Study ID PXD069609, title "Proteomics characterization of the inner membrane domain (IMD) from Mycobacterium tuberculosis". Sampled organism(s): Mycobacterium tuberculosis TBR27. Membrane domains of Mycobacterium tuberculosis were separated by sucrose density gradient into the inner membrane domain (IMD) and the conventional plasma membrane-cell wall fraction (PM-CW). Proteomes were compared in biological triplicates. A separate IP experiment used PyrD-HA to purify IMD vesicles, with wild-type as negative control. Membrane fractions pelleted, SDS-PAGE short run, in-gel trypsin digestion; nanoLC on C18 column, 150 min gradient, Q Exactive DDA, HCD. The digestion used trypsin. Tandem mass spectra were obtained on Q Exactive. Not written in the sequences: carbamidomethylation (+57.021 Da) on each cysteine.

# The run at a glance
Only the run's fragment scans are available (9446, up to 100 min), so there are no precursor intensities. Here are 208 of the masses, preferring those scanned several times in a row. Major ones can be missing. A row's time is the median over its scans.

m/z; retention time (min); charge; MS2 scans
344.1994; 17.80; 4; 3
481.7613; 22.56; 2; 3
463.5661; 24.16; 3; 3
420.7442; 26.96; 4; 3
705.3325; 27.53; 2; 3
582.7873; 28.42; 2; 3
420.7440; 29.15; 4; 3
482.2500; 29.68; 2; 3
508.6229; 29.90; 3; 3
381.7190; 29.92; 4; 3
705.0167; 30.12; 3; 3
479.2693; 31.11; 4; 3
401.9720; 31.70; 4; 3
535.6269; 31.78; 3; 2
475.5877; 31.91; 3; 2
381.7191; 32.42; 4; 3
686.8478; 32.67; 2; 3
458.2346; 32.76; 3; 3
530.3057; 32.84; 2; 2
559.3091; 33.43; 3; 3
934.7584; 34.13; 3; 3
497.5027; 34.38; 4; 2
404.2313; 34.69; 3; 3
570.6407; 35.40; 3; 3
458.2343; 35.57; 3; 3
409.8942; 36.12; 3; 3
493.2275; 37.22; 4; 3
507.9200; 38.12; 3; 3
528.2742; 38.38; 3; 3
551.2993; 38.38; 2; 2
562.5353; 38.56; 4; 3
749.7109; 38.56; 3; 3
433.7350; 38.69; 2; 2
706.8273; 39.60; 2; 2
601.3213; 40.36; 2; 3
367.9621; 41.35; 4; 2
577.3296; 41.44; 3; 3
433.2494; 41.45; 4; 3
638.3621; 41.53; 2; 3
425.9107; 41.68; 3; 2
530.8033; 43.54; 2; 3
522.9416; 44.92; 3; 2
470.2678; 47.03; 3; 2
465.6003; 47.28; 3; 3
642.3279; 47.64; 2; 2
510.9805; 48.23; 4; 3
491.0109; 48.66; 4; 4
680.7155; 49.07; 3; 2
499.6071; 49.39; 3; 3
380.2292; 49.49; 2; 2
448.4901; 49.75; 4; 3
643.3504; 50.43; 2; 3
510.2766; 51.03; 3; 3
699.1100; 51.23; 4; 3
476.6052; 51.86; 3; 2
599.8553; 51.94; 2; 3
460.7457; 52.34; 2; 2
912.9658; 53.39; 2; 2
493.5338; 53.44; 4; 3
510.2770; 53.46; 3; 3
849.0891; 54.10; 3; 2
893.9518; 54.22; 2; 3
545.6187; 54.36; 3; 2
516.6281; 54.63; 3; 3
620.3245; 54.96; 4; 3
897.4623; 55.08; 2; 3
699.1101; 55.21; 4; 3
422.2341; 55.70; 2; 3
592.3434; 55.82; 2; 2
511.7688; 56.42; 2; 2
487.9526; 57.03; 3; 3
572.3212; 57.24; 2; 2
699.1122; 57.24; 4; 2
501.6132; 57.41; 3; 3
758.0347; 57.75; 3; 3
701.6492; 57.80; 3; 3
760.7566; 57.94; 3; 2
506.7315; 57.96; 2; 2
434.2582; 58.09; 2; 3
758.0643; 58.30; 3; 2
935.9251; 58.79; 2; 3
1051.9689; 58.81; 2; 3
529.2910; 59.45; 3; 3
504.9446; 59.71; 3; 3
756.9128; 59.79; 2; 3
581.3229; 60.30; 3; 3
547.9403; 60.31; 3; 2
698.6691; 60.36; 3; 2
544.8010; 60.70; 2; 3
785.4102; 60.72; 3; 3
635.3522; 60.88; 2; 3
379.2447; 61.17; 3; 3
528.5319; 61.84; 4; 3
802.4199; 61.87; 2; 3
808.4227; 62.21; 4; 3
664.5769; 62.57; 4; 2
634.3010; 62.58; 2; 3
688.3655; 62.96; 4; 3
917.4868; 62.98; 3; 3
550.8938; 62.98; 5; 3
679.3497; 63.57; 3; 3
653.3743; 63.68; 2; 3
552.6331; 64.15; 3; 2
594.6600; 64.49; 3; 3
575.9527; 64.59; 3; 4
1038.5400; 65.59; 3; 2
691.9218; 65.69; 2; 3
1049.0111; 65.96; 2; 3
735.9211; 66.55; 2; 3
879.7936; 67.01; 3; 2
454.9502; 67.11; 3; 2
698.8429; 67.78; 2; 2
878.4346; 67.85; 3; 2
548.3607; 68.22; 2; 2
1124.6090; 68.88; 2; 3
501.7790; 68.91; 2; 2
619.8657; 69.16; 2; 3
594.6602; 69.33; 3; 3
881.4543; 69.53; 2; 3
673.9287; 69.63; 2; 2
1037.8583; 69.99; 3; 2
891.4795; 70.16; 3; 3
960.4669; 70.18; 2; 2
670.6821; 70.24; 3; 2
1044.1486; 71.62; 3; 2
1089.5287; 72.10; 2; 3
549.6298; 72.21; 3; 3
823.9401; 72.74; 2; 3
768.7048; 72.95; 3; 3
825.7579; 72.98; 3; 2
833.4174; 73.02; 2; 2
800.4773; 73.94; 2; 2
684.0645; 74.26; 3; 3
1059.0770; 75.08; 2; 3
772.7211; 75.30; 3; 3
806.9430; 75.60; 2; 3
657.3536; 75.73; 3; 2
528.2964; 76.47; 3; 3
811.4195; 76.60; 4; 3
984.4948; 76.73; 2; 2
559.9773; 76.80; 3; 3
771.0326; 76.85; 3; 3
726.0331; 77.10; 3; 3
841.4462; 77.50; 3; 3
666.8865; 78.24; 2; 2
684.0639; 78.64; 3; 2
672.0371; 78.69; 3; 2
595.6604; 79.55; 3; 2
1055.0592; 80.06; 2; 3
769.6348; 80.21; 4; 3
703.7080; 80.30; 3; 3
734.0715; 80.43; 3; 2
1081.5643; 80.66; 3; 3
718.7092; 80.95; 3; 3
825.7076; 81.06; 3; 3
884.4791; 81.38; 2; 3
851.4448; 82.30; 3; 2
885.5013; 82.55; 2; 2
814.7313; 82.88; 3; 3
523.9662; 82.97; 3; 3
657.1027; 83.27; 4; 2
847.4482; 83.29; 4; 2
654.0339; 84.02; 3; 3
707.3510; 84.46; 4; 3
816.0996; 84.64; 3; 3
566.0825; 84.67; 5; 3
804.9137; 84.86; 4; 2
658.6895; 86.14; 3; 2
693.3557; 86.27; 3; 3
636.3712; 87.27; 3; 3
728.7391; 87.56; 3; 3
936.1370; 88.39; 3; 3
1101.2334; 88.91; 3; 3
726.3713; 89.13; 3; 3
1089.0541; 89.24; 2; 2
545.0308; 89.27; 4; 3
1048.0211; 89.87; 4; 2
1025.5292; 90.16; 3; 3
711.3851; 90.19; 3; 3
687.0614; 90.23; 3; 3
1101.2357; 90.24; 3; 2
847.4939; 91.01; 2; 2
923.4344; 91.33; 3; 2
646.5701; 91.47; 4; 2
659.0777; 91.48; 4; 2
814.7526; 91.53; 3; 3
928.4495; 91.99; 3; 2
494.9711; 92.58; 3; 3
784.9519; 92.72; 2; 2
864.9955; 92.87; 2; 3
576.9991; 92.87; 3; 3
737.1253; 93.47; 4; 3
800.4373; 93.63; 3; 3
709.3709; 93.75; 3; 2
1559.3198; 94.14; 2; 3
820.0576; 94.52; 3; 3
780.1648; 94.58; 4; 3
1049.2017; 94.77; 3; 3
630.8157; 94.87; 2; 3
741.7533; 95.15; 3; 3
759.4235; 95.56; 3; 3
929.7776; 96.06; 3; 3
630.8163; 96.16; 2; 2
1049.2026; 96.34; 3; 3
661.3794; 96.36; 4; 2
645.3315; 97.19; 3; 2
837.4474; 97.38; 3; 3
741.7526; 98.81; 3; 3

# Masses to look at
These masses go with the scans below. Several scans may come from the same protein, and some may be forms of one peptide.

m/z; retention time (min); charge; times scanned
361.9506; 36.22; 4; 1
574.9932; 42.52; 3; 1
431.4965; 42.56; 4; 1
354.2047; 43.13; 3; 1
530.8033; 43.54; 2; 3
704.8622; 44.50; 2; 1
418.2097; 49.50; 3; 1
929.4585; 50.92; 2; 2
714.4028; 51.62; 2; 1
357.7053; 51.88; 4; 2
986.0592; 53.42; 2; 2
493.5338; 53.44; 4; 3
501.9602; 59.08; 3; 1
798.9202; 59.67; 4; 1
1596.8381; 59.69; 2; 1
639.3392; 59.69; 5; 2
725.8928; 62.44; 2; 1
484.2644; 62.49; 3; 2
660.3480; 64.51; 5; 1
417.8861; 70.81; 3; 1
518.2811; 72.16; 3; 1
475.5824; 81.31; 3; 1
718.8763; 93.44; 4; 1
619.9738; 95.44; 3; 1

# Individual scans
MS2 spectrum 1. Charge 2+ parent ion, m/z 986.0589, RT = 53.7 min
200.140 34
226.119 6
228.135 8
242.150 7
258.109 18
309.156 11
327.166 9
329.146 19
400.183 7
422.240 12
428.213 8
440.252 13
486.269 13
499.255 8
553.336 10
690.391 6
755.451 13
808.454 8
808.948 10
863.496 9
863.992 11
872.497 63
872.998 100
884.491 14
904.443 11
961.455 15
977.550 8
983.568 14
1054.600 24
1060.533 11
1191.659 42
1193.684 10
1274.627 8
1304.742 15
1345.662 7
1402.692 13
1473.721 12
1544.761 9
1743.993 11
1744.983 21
Ranking:
- NIPAGTLIHAVELRPGGGAK [probable, 90%]
Marked peaks: 486.269 -> y6, 755.451 -> y8, 884.491 -> y9, 983.568 -> y10, 1054.600 -> y11, 1191.659 -> y12, 1304.742 -> y13, 1743.993 -> y18, 872.497 -> y18^2+, 228.135 -> b2, 863.496 -> y18-H2O^2+, 863.992 -> y18-NH3^2+, 200.140 -> a2, 977.550 -> prec-NH3^2+, 226.119 -> PAG internal, 327.166 -> PAGT internal, 440.252 -> PAGTL internal, 553.336 -> PAGTLI internal, 872.998 -> y18^2+ iso1, 1744.983 -> y18 iso1

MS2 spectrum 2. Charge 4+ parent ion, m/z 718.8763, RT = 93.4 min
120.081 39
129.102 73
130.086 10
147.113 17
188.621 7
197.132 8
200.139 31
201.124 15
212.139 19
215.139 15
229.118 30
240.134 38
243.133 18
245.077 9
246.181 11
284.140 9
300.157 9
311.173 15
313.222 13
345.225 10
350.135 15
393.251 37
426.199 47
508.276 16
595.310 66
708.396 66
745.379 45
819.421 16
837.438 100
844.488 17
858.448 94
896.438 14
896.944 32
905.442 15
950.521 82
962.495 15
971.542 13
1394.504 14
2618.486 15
Ranking:
- AKLSTDELLDAFKEM[+15.9949]TLLELSDFVK [secure, 99%]
Marked peaks: 147.113 -> y1, 246.181 -> y2, 393.251 -> y3, 197.132 -> y3^2+, 508.276 -> y4, 595.310 -> y5, 708.396 -> y6, 837.438 -> y7, 950.521 -> y8, 200.139 -> b2, 313.222 -> b3, 745.379 -> b7, 858.448 -> b8, 971.542 -> b9, 905.442 -> b16^2+, 129.102 -> y1-H2O, 130.086 -> y1-NH3, 819.421 -> y7-H2O, 300.157 -> b6-NH3^2+, 896.438 -> b16-H2O^2+, 896.944 -> b16-NH3^2+, 201.124 -> LS internal, 215.139 -> TL internal, 229.118 -> LD internal, 243.133 -> EL internal, 245.077 -> DE internal, 350.135 -> SDF internal, 120.081 -> immonium F

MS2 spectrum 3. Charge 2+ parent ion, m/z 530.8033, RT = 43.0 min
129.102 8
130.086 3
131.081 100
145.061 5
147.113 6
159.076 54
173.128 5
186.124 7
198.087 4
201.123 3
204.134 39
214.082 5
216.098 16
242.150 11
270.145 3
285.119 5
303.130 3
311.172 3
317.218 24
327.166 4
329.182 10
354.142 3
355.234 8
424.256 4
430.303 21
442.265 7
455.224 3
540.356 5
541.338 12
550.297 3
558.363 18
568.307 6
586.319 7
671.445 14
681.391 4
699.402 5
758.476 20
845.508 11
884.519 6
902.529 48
Ranking:
- SAGSSIQLLGK [secure, 99%]
Marked peaks: 147.113 -> y1, 204.134 -> y2, 317.218 -> y3, 430.303 -> y4, 558.363 -> y5, 671.445 -> y6, 758.476 -> y7, 845.508 -> y8, 902.529 -> y9, 159.076 -> b2, 216.098 -> b3, 303.130 -> b4, 129.102 -> y1-H2O, 130.086 -> y1-NH3, 186.124 -> y2-H2O, 541.338 -> y5-NH3, 884.519 -> y9-H2O, 198.087 -> b3-H2O, 285.119 -> b4-H2O, 131.081 -> a2, 145.061 -> GS internal, 173.128 -> SI-CO internal, 201.123 -> SI internal, 242.150 -> IQ internal, 311.172 -> SIQ-H2O internal, 329.182 -> SIQ internal, 355.234 -> IQL internal, 442.265 -> SIQL internal

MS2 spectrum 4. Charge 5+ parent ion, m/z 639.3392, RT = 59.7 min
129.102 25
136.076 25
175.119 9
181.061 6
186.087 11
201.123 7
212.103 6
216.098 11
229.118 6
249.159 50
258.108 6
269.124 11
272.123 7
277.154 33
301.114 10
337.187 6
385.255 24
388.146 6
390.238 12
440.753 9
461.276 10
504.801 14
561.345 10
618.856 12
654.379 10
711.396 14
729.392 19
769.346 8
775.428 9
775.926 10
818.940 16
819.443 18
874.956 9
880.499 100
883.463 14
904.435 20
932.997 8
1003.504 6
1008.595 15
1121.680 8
Ranking:
- YIIAPNGLSQGDVVESGANADIKPGNNLPLR [secure, 99%]
Marked peaks: 175.119 -> y1, 385.255 -> y3, 880.499 -> y8, 440.753 -> y8^2+, 1008.595 -> y9, 504.801 -> y9^2+, 1121.680 -> y10, 561.345 -> y10^2+, 618.856 -> y11^2+, 654.379 -> y12^2+, 711.396 -> y13^2+, 775.428 -> y15^2+, 818.940 -> y16^2+, 883.463 -> y17^2+, 932.997 -> y18^2+, 277.154 -> b2, 390.238 -> b3, 461.276 -> b4, 729.392 -> b7, 874.956 -> y17-NH3^2+, 249.159 -> a2, 186.087 -> QG internal, 201.123 -> LS internal, 212.103 -> PN internal, 216.098 -> SQ internal, 229.118 -> VE internal, 269.124 -> PNG internal, 272.123 -> GDV internal, 301.114 -> QGD internal, 388.146 -> SQGD internal, 136.076 -> immonium Y, 775.926 -> y15^2+ iso1, 819.443 -> y16^2+ iso1

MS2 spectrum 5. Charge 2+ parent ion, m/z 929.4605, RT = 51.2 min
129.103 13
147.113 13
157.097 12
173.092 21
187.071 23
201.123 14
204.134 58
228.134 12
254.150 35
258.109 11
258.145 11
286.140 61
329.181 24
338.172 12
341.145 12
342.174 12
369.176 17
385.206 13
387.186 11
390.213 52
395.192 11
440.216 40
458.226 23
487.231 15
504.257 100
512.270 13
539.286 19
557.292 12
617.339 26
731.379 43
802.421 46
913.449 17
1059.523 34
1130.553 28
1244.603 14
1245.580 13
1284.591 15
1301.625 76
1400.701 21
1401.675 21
Ranking:
- ATVGEVGNAEQANINWGK [secure, 99%]
Marked peaks: 147.113 -> y1, 204.134 -> y2, 390.213 -> y3, 504.257 -> y4, 617.339 -> y5, 731.379 -> y6, 802.421 -> y7, 1059.523 -> y9, 1130.553 -> y10, 1244.603 -> y11, 1301.625 -> y12, 1400.701 -> y13, 173.092 -> b2, 329.181 -> b4, 458.226 -> b5, 557.292 -> b6, 129.103 -> y1-H2O, 487.231 -> y4-NH3, 913.449 -> y8-NH3, 1284.591 -> y12-NH3, 254.150 -> b3-H2O, 440.216 -> b5-H2O, 539.286 -> b6-H2O, 157.097 -> VG internal, 187.071 -> GE internal, 201.123 -> TV internal, 228.134 -> NI internal, 258.109 -> EQ internal, 258.145 -> TVG internal, 286.140 -> VGE internal, 342.174 -> NIN internal, 385.206 -> VGEV internal, 387.186 -> TVGE internal

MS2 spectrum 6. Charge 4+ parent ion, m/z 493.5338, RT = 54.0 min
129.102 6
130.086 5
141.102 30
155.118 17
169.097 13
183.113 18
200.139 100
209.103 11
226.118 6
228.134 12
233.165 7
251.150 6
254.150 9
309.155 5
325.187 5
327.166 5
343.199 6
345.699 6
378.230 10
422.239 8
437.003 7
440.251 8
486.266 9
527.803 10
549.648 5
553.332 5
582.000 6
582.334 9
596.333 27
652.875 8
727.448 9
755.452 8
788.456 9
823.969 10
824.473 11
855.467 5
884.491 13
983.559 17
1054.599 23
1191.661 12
Same neutral mass as scan 1, at another charge and at about the same time. Shared peaks include scan 1's b2, y6, y8, y9, y10, y11 and y12.
Ranking:
- NIPAGTLIHAVELRPGGGAK [secure, 99%]
Marked peaks: 486.266 -> y6, 755.452 -> y8, 378.230 -> y8^2+, 884.491 -> y9, 983.559 -> y10, 1054.599 -> y11, 527.803 -> y11^2+, 1191.661 -> y12, 596.333 -> y12^2+, 652.875 -> y13^2+, 788.456 -> y16^2+, 823.969 -> y17^2+, 549.648 -> y17^3+, 582.000 -> y18^3+, 228.134 -> b2, 325.187 -> b3, 129.102 -> y1-H2O, 130.086 -> y1-NH3, 200.139 -> a2, 141.102 -> PA-CO internal, 169.097 -> PA internal, 209.103 -> HA internal, 226.118 -> PAG internal, 251.150 -> IH internal, 327.166 -> PAGT internal, 343.199 -> AGTL internal, 440.251 -> PAGTL internal, 553.332 -> PAGTLI internal, 582.334 -> y18^3+ iso1, 824.473 -> y17^2+ iso1

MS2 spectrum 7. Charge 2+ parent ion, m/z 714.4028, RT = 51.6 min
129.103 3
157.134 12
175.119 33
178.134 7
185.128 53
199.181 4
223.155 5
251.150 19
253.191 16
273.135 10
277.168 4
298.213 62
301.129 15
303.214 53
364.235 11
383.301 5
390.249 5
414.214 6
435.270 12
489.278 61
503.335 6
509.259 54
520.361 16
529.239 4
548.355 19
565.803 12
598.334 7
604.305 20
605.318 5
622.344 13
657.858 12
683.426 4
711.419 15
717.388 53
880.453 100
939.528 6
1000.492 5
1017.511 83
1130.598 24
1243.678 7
Ranking:
- IALLHYLDGEKR [secure, 99%]
Marked peaks: 175.119 -> y1, 303.214 -> y2, 489.278 -> y4, 604.305 -> y5, 717.388 -> y6, 880.453 -> y7, 1017.511 -> y8, 509.259 -> y8^2+, 1130.598 -> y9, 565.803 -> y9^2+, 1243.678 -> y10, 622.344 -> y10^2+, 657.858 -> y11^2+, 185.128 -> b2, 298.213 -> b3, 548.355 -> b5, 711.419 -> b6, 939.528 -> b8, 1000.492 -> y8-NH3, 157.134 -> a2, 520.361 -> a5, 683.426 -> a6, 223.155 -> LH-CO internal, 251.150 -> LH internal, 273.135 -> HY-CO internal, 301.129 -> HY internal, 364.235 -> LLH internal, 414.214 -> LHY internal, 435.270 -> ALLH internal, 529.239 -> HYLD internal, 605.318 -> y5 iso1

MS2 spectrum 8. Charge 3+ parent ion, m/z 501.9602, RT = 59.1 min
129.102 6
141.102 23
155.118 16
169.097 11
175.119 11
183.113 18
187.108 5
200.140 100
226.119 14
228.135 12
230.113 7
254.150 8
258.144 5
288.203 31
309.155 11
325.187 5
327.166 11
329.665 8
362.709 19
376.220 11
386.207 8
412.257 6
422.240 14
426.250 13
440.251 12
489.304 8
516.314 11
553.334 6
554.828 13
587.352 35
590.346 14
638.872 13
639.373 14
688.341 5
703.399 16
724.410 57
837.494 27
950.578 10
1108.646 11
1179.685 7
Relative to scan 1, the neutral mass is about 467.24 Da lighter. The peaks in common include that scan's b2. Shifted by that mass: scan 1's y8 to 288.203 (y2 here), y10 to 516.314 (y4 here), y11 to 587.352 (y5 here), y12 to 724.410 (y6 here), y13 to 837.494 (y7 here).
Ranking:
- NIPAGTLIHAVELR [secure, 99%]
Marked peaks: 175.119 -> y1, 288.203 -> y2, 516.314 -> y4, 587.352 -> y5, 724.410 -> y6, 362.709 -> y6^2+, 837.494 -> y7, 950.578 -> y8, 1108.646 -> y10, 554.828 -> y10^2+, 1179.685 -> y11, 590.346 -> y11^2+, 638.872 -> y12^2+, 426.250 -> y12^3+, 228.135 -> b2, 325.187 -> b3, 200.140 -> a2, 141.102 -> PA-CO internal, 169.097 -> PA internal, 226.119 -> PAG internal, 230.113 -> AGT internal, 327.166 -> PAGT internal, 440.251 -> PAGTL internal, 553.334 -> PAGTLI internal, 639.373 -> y12^2+ iso1

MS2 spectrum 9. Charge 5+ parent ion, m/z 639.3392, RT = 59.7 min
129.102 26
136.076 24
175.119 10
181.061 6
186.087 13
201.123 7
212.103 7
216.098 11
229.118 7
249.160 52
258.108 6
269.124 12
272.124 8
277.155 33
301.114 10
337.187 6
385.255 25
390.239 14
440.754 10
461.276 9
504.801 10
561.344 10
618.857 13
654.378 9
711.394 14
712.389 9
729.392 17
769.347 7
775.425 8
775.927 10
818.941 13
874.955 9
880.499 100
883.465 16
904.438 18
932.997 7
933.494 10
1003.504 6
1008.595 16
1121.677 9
Same precursor as scan 4 and at about the same time. Shared peaks include that scan's y10^2+, y11^2+, y12^2+, y13^2+, y15^2+, y16^2+, y17^2+ and y18^2+.
Ranking:
- YIIAPNGLSQGDVVESGANADIKPGNNLPLR [secure, 99%]
Marked peaks: 175.119 -> y1, 385.255 -> y3, 880.499 -> y8, 440.754 -> y8^2+, 1008.595 -> y9, 504.801 -> y9^2+, 1121.677 -> y10, 561.344 -> y10^2+, 618.857 -> y11^2+, 654.378 -> y12^2+, 711.394 -> y13^2+, 775.425 -> y15^2+, 818.941 -> y16^2+, 883.465 -> y17^2+, 932.997 -> y18^2+, 277.155 -> b2, 390.239 -> b3, 461.276 -> b4, 729.392 -> b7, 874.955 -> y17-NH3^2+, 249.160 -> a2, 186.087 -> QG internal, 201.123 -> LS internal, 212.103 -> PN internal, 216.098 -> SQ internal, 229.118 -> VE internal, 269.124 -> PNG internal, 272.124 -> GDV internal, 301.114 -> QGD internal, 136.076 -> immonium Y, 775.927 -> y15^2+ iso1, 933.494 -> y18^2+ iso1

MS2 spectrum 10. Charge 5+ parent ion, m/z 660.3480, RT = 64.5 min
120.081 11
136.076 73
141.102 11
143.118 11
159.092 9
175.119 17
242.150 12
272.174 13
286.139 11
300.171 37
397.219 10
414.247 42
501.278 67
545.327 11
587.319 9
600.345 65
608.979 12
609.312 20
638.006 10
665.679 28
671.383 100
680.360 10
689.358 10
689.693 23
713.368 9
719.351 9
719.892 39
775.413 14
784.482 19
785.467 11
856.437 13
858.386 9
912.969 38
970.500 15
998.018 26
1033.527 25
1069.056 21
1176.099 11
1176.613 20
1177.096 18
Ranking:
- VVGHYYKPGFHPSQLGGLGAAVDYLAVSPAAR [probable, 90%]
Marked peaks: 175.119 -> y1, 414.247 -> y4, 501.278 -> y5, 600.345 -> y6, 671.383 -> y7, 609.312 -> y29^5+, 719.351 -> b6, 912.969 -> b17^2+, 608.979 -> b17^3+, 998.018 -> b19^2+, 665.679 -> b19^3+, 1033.527 -> b20^2+, 689.358 -> b20^3+, 1069.056 -> b21^2+, 1176.099 -> b23^2+, 300.171 -> y3-NH3, 397.219 -> y4-NH3, 242.150 -> QL internal, 286.139 -> AVD internal, 120.081 -> immonium F, 136.076 -> immonium Y, 689.693 -> b20^3+ iso1, 1176.613 -> b23^2+ iso1, 1177.096 -> b23^2+ iso2

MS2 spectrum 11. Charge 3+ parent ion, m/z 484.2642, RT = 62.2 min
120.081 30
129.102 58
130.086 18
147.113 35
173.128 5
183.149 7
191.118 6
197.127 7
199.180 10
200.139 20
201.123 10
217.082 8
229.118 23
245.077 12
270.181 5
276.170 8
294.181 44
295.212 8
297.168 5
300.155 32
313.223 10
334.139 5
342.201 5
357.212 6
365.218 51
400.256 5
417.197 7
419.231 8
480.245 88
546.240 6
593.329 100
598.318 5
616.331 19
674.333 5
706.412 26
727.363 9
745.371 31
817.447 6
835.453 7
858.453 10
Compared with scan 2, this peptide measures about 1421.71 Da lighter. Shared peaks include scan 2's b2, b3, b7, b8 and y1.
Ranking:
- AKLSTDELLDAFK [secure, 99%]
Marked peaks: 147.113 -> y1, 294.181 -> y2, 365.218 -> y3, 480.245 -> y4, 593.329 -> y5, 297.168 -> y5^2+, 706.412 -> y6, 835.453 -> y7, 200.139 -> b2, 313.223 -> b3, 400.256 -> b4, 616.331 -> b6, 745.371 -> b7, 858.453 -> b8, 129.102 -> y1-H2O, 130.086 -> y1-NH3, 276.170 -> y2-H2O, 817.447 -> y7-H2O, 295.212 -> b3-H2O, 598.318 -> b6-H2O, 300.155 -> b6-NH3^2+, 727.363 -> b7-H2O, 173.128 -> LS-CO internal, 201.123 -> LS internal, 217.082 -> TD internal, 229.118 -> LD internal, 245.077 -> DE internal, 334.139 -> DAF internal, 342.201 -> LLD internal, 417.197 -> LSTD internal, 120.081 -> immonium F

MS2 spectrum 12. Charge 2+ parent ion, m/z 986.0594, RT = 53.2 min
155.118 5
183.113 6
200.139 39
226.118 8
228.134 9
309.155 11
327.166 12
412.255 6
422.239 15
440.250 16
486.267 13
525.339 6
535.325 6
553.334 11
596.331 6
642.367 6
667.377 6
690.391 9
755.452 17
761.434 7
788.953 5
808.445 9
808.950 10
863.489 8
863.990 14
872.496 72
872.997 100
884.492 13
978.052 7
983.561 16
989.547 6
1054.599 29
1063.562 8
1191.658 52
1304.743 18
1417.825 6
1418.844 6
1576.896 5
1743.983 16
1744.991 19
The same precursor as scan 1. The peaks in common include scan 1's y8, y9, y10, y11, y12, y13, y18 and y18^2+.
Ranking:
- NIPAGTLIHAVELRPGGGAK [secure, 99%]
Marked peaks: 486.267 -> y6, 642.367 -> y7, 755.452 -> y8, 884.492 -> y9, 983.561 -> y10, 1054.599 -> y11, 1191.658 -> y12, 596.331 -> y12^2+, 1304.743 -> y13, 1417.825 -> y14, 1743.983 -> y18, 872.496 -> y18^2+, 228.134 -> b2, 667.377 -> b7, 863.489 -> y18-H2O^2+, 863.990 -> y18-NH3^2+, 200.139 -> a2, 226.118 -> PAG internal, 327.166 -> PAGT internal, 440.250 -> PAGTL internal, 553.334 -> PAGTLI internal, 872.997 -> y18^2+ iso1, 1418.844 -> y14 iso1, 1744.991 -> y18 iso1

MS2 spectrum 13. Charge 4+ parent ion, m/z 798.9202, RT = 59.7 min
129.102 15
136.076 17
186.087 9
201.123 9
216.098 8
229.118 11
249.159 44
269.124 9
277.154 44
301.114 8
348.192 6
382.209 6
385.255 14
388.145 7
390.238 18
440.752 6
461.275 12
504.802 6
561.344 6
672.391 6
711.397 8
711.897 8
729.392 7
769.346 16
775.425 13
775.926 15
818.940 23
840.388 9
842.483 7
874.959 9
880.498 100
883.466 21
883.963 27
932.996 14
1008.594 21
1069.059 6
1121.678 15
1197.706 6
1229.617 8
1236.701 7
Same neutral mass as scan 4, in a different charge state and at about the same time. Shared peaks include scan 4's y9^2+, y10, y10^2+, y13^2+, y15^2+, y16^2+, y17^2+ and y18^2+.
Ranking:
- YIIAPNGLSQGDVVESGANADIKPGNNLPLR [secure, 99%]
Marked peaks: 385.255 -> y3, 880.498 -> y8, 440.752 -> y8^2+, 1008.594 -> y9, 504.802 -> y9^2+, 1121.678 -> y10, 561.344 -> y10^2+, 1236.701 -> y11, 711.397 -> y13^2+, 775.425 -> y15^2+, 818.940 -> y16^2+, 883.466 -> y17^2+, 932.996 -> y18^2+, 277.154 -> b2, 390.238 -> b3, 461.275 -> b4, 729.392 -> b7, 842.483 -> b8, 1229.617 -> b12, 249.159 -> a2, 186.087 -> QG internal, 201.123 -> LS internal, 216.098 -> SQ internal, 229.118 -> VE internal, 269.124 -> PNG internal, 301.114 -> QGD internal, 382.209 -> PNGL internal, 388.145 -> SQGD internal, 136.076 -> immonium Y, 711.897 -> y13^2+ iso1, 775.926 -> y15^2+ iso1, 883.963 -> y17^2+ iso1

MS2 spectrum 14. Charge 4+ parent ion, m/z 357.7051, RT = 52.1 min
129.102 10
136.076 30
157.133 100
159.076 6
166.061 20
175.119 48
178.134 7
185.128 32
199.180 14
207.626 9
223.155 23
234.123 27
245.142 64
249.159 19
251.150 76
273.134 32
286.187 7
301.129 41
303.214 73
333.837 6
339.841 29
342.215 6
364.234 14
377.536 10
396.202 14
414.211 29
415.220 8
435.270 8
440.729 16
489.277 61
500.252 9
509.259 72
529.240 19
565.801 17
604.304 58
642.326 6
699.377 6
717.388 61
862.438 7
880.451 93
The same neutral mass as scan 7, in a different charge state. Shared peaks include scan 7's y1, y2, y4, y5, y6, y7, y8^2+ and y9^2+.
Ranking:
- IALLHYLDGEKR [secure, 99%]
Marked peaks: 175.119 -> y1, 303.214 -> y2, 489.277 -> y4, 245.142 -> y4^2+, 604.304 -> y5, 717.388 -> y6, 880.451 -> y7, 440.729 -> y7^2+, 509.259 -> y8^2+, 339.841 -> y8^3+, 565.801 -> y9^2+, 377.536 -> y9^3+, 185.128 -> b2, 286.187 -> y2-NH3, 207.626 -> y3-H2O^2+, 699.377 -> y6-H2O, 862.438 -> y7-H2O, 500.252 -> y8-H2O^2+, 157.133 -> a2, 223.155 -> LH-CO internal, 251.150 -> LH internal, 273.134 -> HY-CO internal, 301.129 -> HY internal, 364.234 -> LLH internal, 414.211 -> LHY internal, 435.270 -> ALLH internal, 529.240 -> HYLD internal, 136.076 -> immonium Y, 415.220 -> LHY internal iso1

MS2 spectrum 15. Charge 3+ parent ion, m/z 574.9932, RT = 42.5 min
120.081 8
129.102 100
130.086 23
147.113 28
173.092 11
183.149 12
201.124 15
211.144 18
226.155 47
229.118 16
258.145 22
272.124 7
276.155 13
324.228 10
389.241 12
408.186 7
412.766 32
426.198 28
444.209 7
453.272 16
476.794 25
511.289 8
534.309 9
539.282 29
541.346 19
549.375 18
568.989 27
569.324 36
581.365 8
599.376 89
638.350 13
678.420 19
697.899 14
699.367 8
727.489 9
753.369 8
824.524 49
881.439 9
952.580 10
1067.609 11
Ranking:
- EAKDLVDGAPKPLLEK [secure, 99%]
Marked peaks: 147.113 -> y1, 276.155 -> y2, 389.241 -> y3, 599.376 -> y5, 824.524 -> y7, 412.766 -> y7^2+, 952.580 -> y9, 476.794 -> y9^2+, 1067.609 -> y10, 534.309 -> y10^2+, 697.899 -> y13^2+, 444.209 -> b4, 129.102 -> y1-H2O, 130.086 -> y1-NH3, 258.145 -> y2-H2O, 581.365 -> y5-H2O, 426.198 -> b4-H2O, 539.282 -> b5-H2O, 638.350 -> b6-H2O, 881.439 -> b9-H2O, 173.092 -> a2, 568.989 -> prec-H2O^3+, 183.149 -> PL-CO internal, 201.124 -> DL-CO internal, 211.144 -> PL internal, 226.155 -> PK internal, 229.118 -> DL internal, 272.124 -> VDG internal, 324.228 -> PLL internal, 453.272 -> PLLE internal, 549.375 -> PKPLL internal, 678.420 -> PKPLLE internal, 569.324 -> prec-H2O^3+ iso1

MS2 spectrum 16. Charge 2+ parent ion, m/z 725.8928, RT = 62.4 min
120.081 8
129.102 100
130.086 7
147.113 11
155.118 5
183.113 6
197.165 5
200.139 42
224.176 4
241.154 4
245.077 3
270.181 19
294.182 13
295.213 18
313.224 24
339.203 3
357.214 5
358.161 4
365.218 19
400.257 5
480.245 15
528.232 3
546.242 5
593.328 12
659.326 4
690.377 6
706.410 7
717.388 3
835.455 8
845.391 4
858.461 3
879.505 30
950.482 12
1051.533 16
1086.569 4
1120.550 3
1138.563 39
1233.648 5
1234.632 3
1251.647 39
The same neutral mass as scan 11, in a different charge state and at about the same time. The peaks in common include that scan's b8, y1, y2, y3, y4, y5, y6 and y7.
Ranking:
- AKLSTDELLDAFK [secure, 99%]
Marked peaks: 147.113 -> y1, 294.182 -> y2, 365.218 -> y3, 480.245 -> y4, 593.328 -> y5, 706.410 -> y6, 835.455 -> y7, 950.482 -> y8, 1051.533 -> y9, 1138.563 -> y10, 1251.647 -> y11, 690.377 -> y12^2+, 200.139 -> b2, 313.224 -> b3, 400.257 -> b4, 858.461 -> b8, 1086.569 -> b10, 129.102 -> y1-H2O, 130.086 -> y1-NH3, 1120.550 -> y10-H2O, 183.113 -> b2-NH3, 295.213 -> b3-H2O, 245.077 -> DE internal, 358.161 -> DEL internal, 120.081 -> immonium F

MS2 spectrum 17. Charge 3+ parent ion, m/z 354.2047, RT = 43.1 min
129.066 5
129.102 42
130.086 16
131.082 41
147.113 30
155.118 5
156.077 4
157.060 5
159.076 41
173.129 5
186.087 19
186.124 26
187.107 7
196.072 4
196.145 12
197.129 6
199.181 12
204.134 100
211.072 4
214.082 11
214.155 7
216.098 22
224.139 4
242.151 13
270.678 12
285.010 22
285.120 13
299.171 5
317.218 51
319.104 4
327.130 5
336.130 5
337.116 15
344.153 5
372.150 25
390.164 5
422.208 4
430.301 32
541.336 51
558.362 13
The same neutral mass as scan 3, in a different charge state and at about the same time. Recurring here: that scan's b2, b3, y1, y2, y3, y4 and y5.
Ranking:
- SAGSSIQLLGK [secure, 99%]
Marked peaks: 147.113 -> y1, 204.134 -> y2, 317.218 -> y3, 430.301 -> y4, 558.362 -> y5, 159.076 -> b2, 216.098 -> b3, 390.164 -> b5, 129.102 -> y1-H2O, 130.086 -> y1-NH3, 186.124 -> y2-H2O, 187.107 -> y2-NH3, 541.336 -> y5-NH3, 285.120 -> b4-H2O, 372.150 -> b5-H2O, 131.082 -> a2, 129.066 -> AG internal, 214.155 -> IQ-CO internal, 242.151 -> IQ internal

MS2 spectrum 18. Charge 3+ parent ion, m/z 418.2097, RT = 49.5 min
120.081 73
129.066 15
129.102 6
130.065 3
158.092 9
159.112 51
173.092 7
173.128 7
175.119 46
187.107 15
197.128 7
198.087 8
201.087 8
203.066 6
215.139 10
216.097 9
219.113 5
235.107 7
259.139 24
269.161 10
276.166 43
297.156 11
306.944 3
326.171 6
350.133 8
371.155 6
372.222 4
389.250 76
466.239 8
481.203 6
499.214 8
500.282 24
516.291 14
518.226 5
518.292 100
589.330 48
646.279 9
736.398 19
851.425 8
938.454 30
Ranking:
- GASVSDFAEITR [secure, 99%]
Marked peaks: 175.119 -> y1, 276.166 -> y2, 389.250 -> y3, 518.292 -> y4, 589.330 -> y5, 736.398 -> y6, 851.425 -> y7, 938.454 -> y8, 129.066 -> b2, 216.097 -> b3, 158.092 -> y1-NH3, 259.139 -> y2-NH3, 372.222 -> y3-NH3, 500.282 -> y4-H2O, 198.087 -> b3-H2O, 297.156 -> b4-H2O, 499.214 -> b6-H2O, 646.279 -> b7-H2O, 159.112 -> SV-CO internal, 173.092 -> AE-CO internal, 187.107 -> SV internal, 197.128 -> IT-H2O internal, 201.087 -> AE internal, 203.066 -> SD internal, 215.139 -> IT internal, 219.113 -> FA internal, 350.133 -> SDF internal, 120.081 -> immonium F

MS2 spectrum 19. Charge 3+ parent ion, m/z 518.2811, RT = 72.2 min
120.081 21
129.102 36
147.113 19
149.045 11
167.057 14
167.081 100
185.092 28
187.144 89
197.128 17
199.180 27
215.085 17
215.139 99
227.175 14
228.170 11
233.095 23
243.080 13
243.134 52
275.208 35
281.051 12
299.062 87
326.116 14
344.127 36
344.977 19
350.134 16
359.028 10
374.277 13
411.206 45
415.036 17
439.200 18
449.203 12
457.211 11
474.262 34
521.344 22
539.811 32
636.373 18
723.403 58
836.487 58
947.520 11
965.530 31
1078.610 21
Ranking:
- EMTLLELSDFVKK [secure, 99%]
Marked peaks: 147.113 -> y1, 275.208 -> y2, 374.277 -> y3, 521.344 -> y4, 636.373 -> y5, 723.403 -> y6, 836.487 -> y7, 965.530 -> y8, 1078.610 -> y9, 539.811 -> y9^2+, 129.102 -> y1-H2O, 947.520 -> y8-H2O, 474.262 -> y8-H2O^2+, 243.080 -> b2-H2O, 344.127 -> b3-H2O, 457.211 -> b4-H2O, 233.095 -> a2, 350.134 -> SDF internal, 449.203 -> SDFV internal, 120.081 -> immonium F

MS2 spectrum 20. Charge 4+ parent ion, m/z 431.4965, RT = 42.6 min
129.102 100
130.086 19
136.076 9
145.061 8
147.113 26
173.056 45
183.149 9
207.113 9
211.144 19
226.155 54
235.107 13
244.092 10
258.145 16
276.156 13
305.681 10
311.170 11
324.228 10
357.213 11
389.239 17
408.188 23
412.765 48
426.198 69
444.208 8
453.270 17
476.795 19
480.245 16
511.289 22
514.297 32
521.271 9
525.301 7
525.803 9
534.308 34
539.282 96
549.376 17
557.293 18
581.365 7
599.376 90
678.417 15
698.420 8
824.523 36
The same neutral mass as scan 15, in a different charge state and at about the same time. The peaks in common include scan 15's y1, y2, y3, y5, y7, y7^2+, y9^2+ and y10^2+.
Ranking:
- EAKDLVDGAPKPLLEK [secure, 99%]
Marked peaks: 147.113 -> y1, 276.156 -> y2, 389.239 -> y3, 599.376 -> y5, 824.523 -> y7, 412.765 -> y7^2+, 476.795 -> y9^2+, 534.308 -> y10^2+, 444.208 -> b4, 557.293 -> b5, 129.102 -> y1-H2O, 130.086 -> y1-NH3, 258.145 -> y2-H2O, 581.365 -> y5-H2O, 525.301 -> y10-H2O^2+, 311.170 -> b3-H2O, 426.198 -> b4-H2O, 539.282 -> b5-H2O, 145.061 -> DG-CO internal, 173.056 -> DG internal, 183.149 -> PL-CO internal, 211.144 -> PL internal, 226.155 -> PK internal, 244.092 -> DGA internal, 324.228 -> PLL internal, 357.213 -> KDL internal, 453.270 -> PLLE internal, 549.376 -> PKPLL internal, 678.417 -> PKPLLE internal, 525.803 -> y10-H2O^2+ iso1

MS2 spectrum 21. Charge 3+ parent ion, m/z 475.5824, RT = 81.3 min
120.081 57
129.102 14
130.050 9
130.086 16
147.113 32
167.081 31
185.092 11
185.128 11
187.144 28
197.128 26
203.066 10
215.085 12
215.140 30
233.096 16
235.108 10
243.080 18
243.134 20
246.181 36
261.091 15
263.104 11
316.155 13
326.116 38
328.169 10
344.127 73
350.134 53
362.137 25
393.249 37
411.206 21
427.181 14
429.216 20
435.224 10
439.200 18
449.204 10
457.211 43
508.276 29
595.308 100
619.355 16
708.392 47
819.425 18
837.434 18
Against scan 19, the neutral mass is about 128.10 Da lighter. Shared peaks include that scan's y1. Shifted by that mass: that scan's y3 to 246.181 (y2 here), y4 to 393.249 (y3 here), y5 to 508.276 (y4 here), y6 to 595.308 (y5 here), y7 to 708.392 (y6 here).
Ranking:
- EMTLLELSDFVK [secure, 99%]
Marked peaks: 147.113 -> y1, 246.181 -> y2, 393.249 -> y3, 197.128 -> y3^2+, 508.276 -> y4, 595.308 -> y5, 708.392 -> y6, 837.434 -> y7, 261.091 -> b2, 362.137 -> b3, 129.102 -> y1-H2O, 130.086 -> y1-NH3, 819.425 -> y7-H2O, 243.080 -> b2-H2O, 344.127 -> b3-H2O, 457.211 -> b4-H2O, 233.096 -> a2, 187.144 -> TL-CO internal, 203.066 -> SD internal, 215.140 -> TL internal, 235.108 -> DF-CO internal, 243.134 -> LE internal, 263.104 -> DF internal, 316.155 -> LSD internal, 350.134 -> SDF internal, 449.204 -> SDFV internal, 120.081 -> immonium F

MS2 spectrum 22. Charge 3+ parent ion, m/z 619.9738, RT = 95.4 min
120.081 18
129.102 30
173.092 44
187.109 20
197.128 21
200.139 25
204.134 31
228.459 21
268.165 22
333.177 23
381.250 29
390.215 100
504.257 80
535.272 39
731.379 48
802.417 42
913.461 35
The same neutral mass as scan 5, in a different charge state, but 44 min later. Recurring here: scan 5's b2, y2, y3, y4, y6 and y7.
Ranking:
- ATVGEVGNAEQANINWGK [probable, 90%]
Marked peaks: 204.134 -> y2, 390.215 -> y3, 504.257 -> y4, 731.379 -> y6, 802.417 -> y7, 173.092 -> b2, 129.102 -> y1-H2O, 187.109 -> y2-NH3, 913.461 -> y8-NH3

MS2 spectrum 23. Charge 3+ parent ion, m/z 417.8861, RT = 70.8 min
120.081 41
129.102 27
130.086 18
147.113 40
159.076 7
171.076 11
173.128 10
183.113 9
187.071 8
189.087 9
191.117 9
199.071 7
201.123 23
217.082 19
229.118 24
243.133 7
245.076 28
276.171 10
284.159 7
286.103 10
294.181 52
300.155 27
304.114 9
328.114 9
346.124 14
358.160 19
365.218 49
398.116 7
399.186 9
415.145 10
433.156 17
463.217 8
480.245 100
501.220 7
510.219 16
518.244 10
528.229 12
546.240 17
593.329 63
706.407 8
Relative to scan 11, this peptide measures about 199.13 Da lighter. The peaks in common include that scan's y1, y2, y3, y4, y5 and y6. Moved by the same mass: scan 11's b4 to 201.123 (b2 here), b7 to 546.240 (b5 here).
Ranking:
- LSTDELLDAFK [secure, 99%]
Marked peaks: 147.113 -> y1, 294.181 -> y2, 365.218 -> y3, 183.113 -> y3^2+, 480.245 -> y4, 593.329 -> y5, 706.407 -> y6, 201.123 -> b2, 546.240 -> b5, 129.102 -> y1-H2O, 130.086 -> y1-NH3, 276.171 -> y2-H2O, 463.217 -> y4-NH3, 284.159 -> b3-H2O, 399.186 -> b4-H2O, 528.229 -> b5-H2O, 173.128 -> a2, 518.244 -> a5, 159.076 -> DA-CO internal, 171.076 -> ST-H2O internal, 187.071 -> DA internal, 189.087 -> ST internal, 199.071 -> TD-H2O internal, 217.082 -> TD internal, 229.118 -> LD internal, 243.133 -> EL internal, 245.076 -> DE internal, 286.103 -> STD-H2O internal, 300.155 -> LDA internal, 304.114 -> STD internal, 328.114 -> TDE-H2O internal, 346.124 -> TDE internal, 358.160 -> DEL internal, 433.156 -> STDE internal, 120.081 -> immonium F

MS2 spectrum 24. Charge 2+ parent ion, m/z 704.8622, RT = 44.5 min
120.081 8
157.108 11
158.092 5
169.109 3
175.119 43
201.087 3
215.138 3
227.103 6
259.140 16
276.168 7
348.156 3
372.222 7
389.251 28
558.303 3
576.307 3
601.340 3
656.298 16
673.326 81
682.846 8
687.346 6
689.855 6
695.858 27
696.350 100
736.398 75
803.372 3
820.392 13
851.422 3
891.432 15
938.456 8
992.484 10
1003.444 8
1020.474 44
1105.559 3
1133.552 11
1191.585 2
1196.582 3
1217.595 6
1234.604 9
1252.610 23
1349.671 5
Compared with scan 18, this peptide measures about 156.10 Da heavier. Shared peaks include that scan's y1, y2, y3, y6, y7 and y8.
Ranking:
- RGASVSDFAEITR [secure, 99%]
Marked peaks: 175.119 -> y1, 276.168 -> y2, 389.251 -> y3, 736.398 -> y6, 851.422 -> y7, 938.456 -> y8, 1252.610 -> y12, 558.303 -> b6, 673.326 -> b7, 820.392 -> b8, 891.432 -> b9, 1020.474 -> b10, 1133.552 -> b11, 1234.604 -> b12, 157.108 -> y1-H2O, 158.092 -> y1-NH3, 259.140 -> y2-NH3, 372.222 -> y3-NH3, 656.298 -> b7-NH3, 803.372 -> b8-NH3, 1003.444 -> b10-NH3, 992.484 -> a10, 1105.559 -> a11, 695.858 -> prec-H2O^2+, 696.350 -> prec-NH3^2+, 201.087 -> AE internal, 215.138 -> IT internal, 348.156 -> FAE internal, 120.081 -> immonium F

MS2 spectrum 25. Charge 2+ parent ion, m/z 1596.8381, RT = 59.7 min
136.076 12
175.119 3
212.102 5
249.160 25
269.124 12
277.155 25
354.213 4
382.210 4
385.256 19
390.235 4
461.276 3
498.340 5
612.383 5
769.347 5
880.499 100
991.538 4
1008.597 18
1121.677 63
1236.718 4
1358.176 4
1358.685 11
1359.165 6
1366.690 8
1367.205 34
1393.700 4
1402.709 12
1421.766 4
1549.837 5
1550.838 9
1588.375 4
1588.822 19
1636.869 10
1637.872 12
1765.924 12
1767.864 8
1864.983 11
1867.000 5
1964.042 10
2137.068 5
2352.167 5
Same neutral mass as scan 4, in a different charge state and at about the same time. Shared peaks include that scan's b2, b3, b4, y1, y3, y8, y9 and y10.
Ranking:
- YIIAPNGLSQGDVVESGANADIKPGNNLPLR [secure, 99%]
Marked peaks: 175.119 -> y1, 385.256 -> y3, 498.340 -> y4, 612.383 -> y5, 880.499 -> y8, 1008.597 -> y9, 1121.677 -> y10, 1236.718 -> y11, 1421.766 -> y13, 1549.837 -> y15, 1636.869 -> y16, 1765.924 -> y17, 1864.983 -> y18, 1964.042 -> y19, 1366.690 -> y27^2+, 277.155 -> b2, 390.235 -> b3, 461.276 -> b4, 1358.176 -> y27-NH3^2+, 1393.700 -> y28-NH3^2+, 249.160 -> a2, 212.102 -> PN internal, 269.124 -> PNG internal, 382.210 -> PNGL internal, 136.076 -> immonium Y, 1358.685 -> y27-NH3^2+ iso1, 1359.165 -> y27-NH3^2+ iso2, 1637.872 -> y16 iso1

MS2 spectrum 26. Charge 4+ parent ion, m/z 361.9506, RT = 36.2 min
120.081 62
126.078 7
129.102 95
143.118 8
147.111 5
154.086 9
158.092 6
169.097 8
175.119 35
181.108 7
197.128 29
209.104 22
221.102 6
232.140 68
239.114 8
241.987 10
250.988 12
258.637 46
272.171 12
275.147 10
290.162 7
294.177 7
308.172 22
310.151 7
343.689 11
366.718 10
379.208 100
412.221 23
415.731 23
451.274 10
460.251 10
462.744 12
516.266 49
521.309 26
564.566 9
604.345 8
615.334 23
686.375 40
Ranking:
- [-17.0265]-QLKPATHAVHFGR [secure, 99%]
Marked peaks: 175.119 -> y1, 232.140 -> y2, 379.208 -> y3, 516.266 -> y4, 258.637 -> y4^2+, 615.334 -> y5, 308.172 -> y5^2+, 686.375 -> y6, 343.689 -> y6^2+, 412.221 -> y7^2+, 275.147 -> y7^3+, 462.744 -> y8^2+, 521.309 -> b5, 415.731 -> b8^2+, 158.092 -> y1-NH3, 604.345 -> b6-H2O, 197.128 -> a2, 169.097 -> PA internal, 181.108 -> HA-CO internal, 209.104 -> HA internal, 221.102 -> TH-H2O internal, 239.114 -> TH internal, 310.151 -> ATH internal, 120.081 -> immonium F

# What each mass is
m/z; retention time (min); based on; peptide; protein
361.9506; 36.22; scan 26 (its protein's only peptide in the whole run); [-17.0265]-QLKPATHAVHFGR; CocE/NonD family hydrolase (A0ABD7H5Y2) (rests on one peptide)
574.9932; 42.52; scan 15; EAKDLVDGAPKPLLEK; rplL
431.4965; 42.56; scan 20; EAKDLVDGAPKPLLEK; rplL
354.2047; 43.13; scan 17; SAGSSIQLLGK; rplB
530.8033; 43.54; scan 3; SAGSSIQLLGK; rplB
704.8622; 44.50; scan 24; RGASVSDFAEITR; rplB
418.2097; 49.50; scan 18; GASVSDFAEITR; rplB
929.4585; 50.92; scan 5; ATVGEVGNAEQANINWGK; rplB
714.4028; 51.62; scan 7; IALLHYLDGEKR; rplB
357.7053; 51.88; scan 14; IALLHYLDGEKR; rplB
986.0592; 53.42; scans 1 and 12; NIPAGTLIHAVELRPGGGAK; rplB
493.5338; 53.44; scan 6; NIPAGTLIHAVELRPGGGAK; rplB
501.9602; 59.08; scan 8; NIPAGTLIHAVELR; rplB
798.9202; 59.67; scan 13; YIIAPNGLSQGDVVESGANADIKPGNNLPLR; rplB
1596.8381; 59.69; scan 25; YIIAPNGLSQGDVVESGANADIKPGNNLPLR; rplB
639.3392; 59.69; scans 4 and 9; YIIAPNGLSQGDVVESGANADIKPGNNLPLR; rplB
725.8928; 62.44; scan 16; AKLSTDELLDAFK; rplL
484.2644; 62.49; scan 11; AKLSTDELLDAFK; rplL
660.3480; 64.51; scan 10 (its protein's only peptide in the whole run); VVGHYYKPGFHPSQLGGLGAAVDYLAVSPAAR; Metal-dependent hydrolase (A0A045JF67) (rests on one peptide)
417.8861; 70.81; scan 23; LSTDELLDAFK; rplL
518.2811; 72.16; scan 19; EMTLLELSDFVKK; rplL
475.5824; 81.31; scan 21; EMTLLELSDFVK; rplL
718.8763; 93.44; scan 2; AKLSTDELLDAFKEM[+15.9949]TLLELSDFVK; rplL
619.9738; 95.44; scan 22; ATVGEVGNAEQANINWGK; rplB

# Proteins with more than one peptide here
- Scans 1, 3, 4, 5, 6, 7, 8, 9, 12, 13, 14, 17, 18, 22, 24 and 25: 8 peptides of Large ribosomal subunit protein uL2 (rplB, P9WHA5). These scans cover residues 14-26, 92-154, 158-168 and 191-208 of its 280 residues.
- Scans 2, 11, 15, 16, 19, 20, 21 and 23: 6 peptides of Large ribosomal subunit protein bL12 (rplL, P9WHE3). These scans cover residues 2-27 and 92-107 of its 130 residues.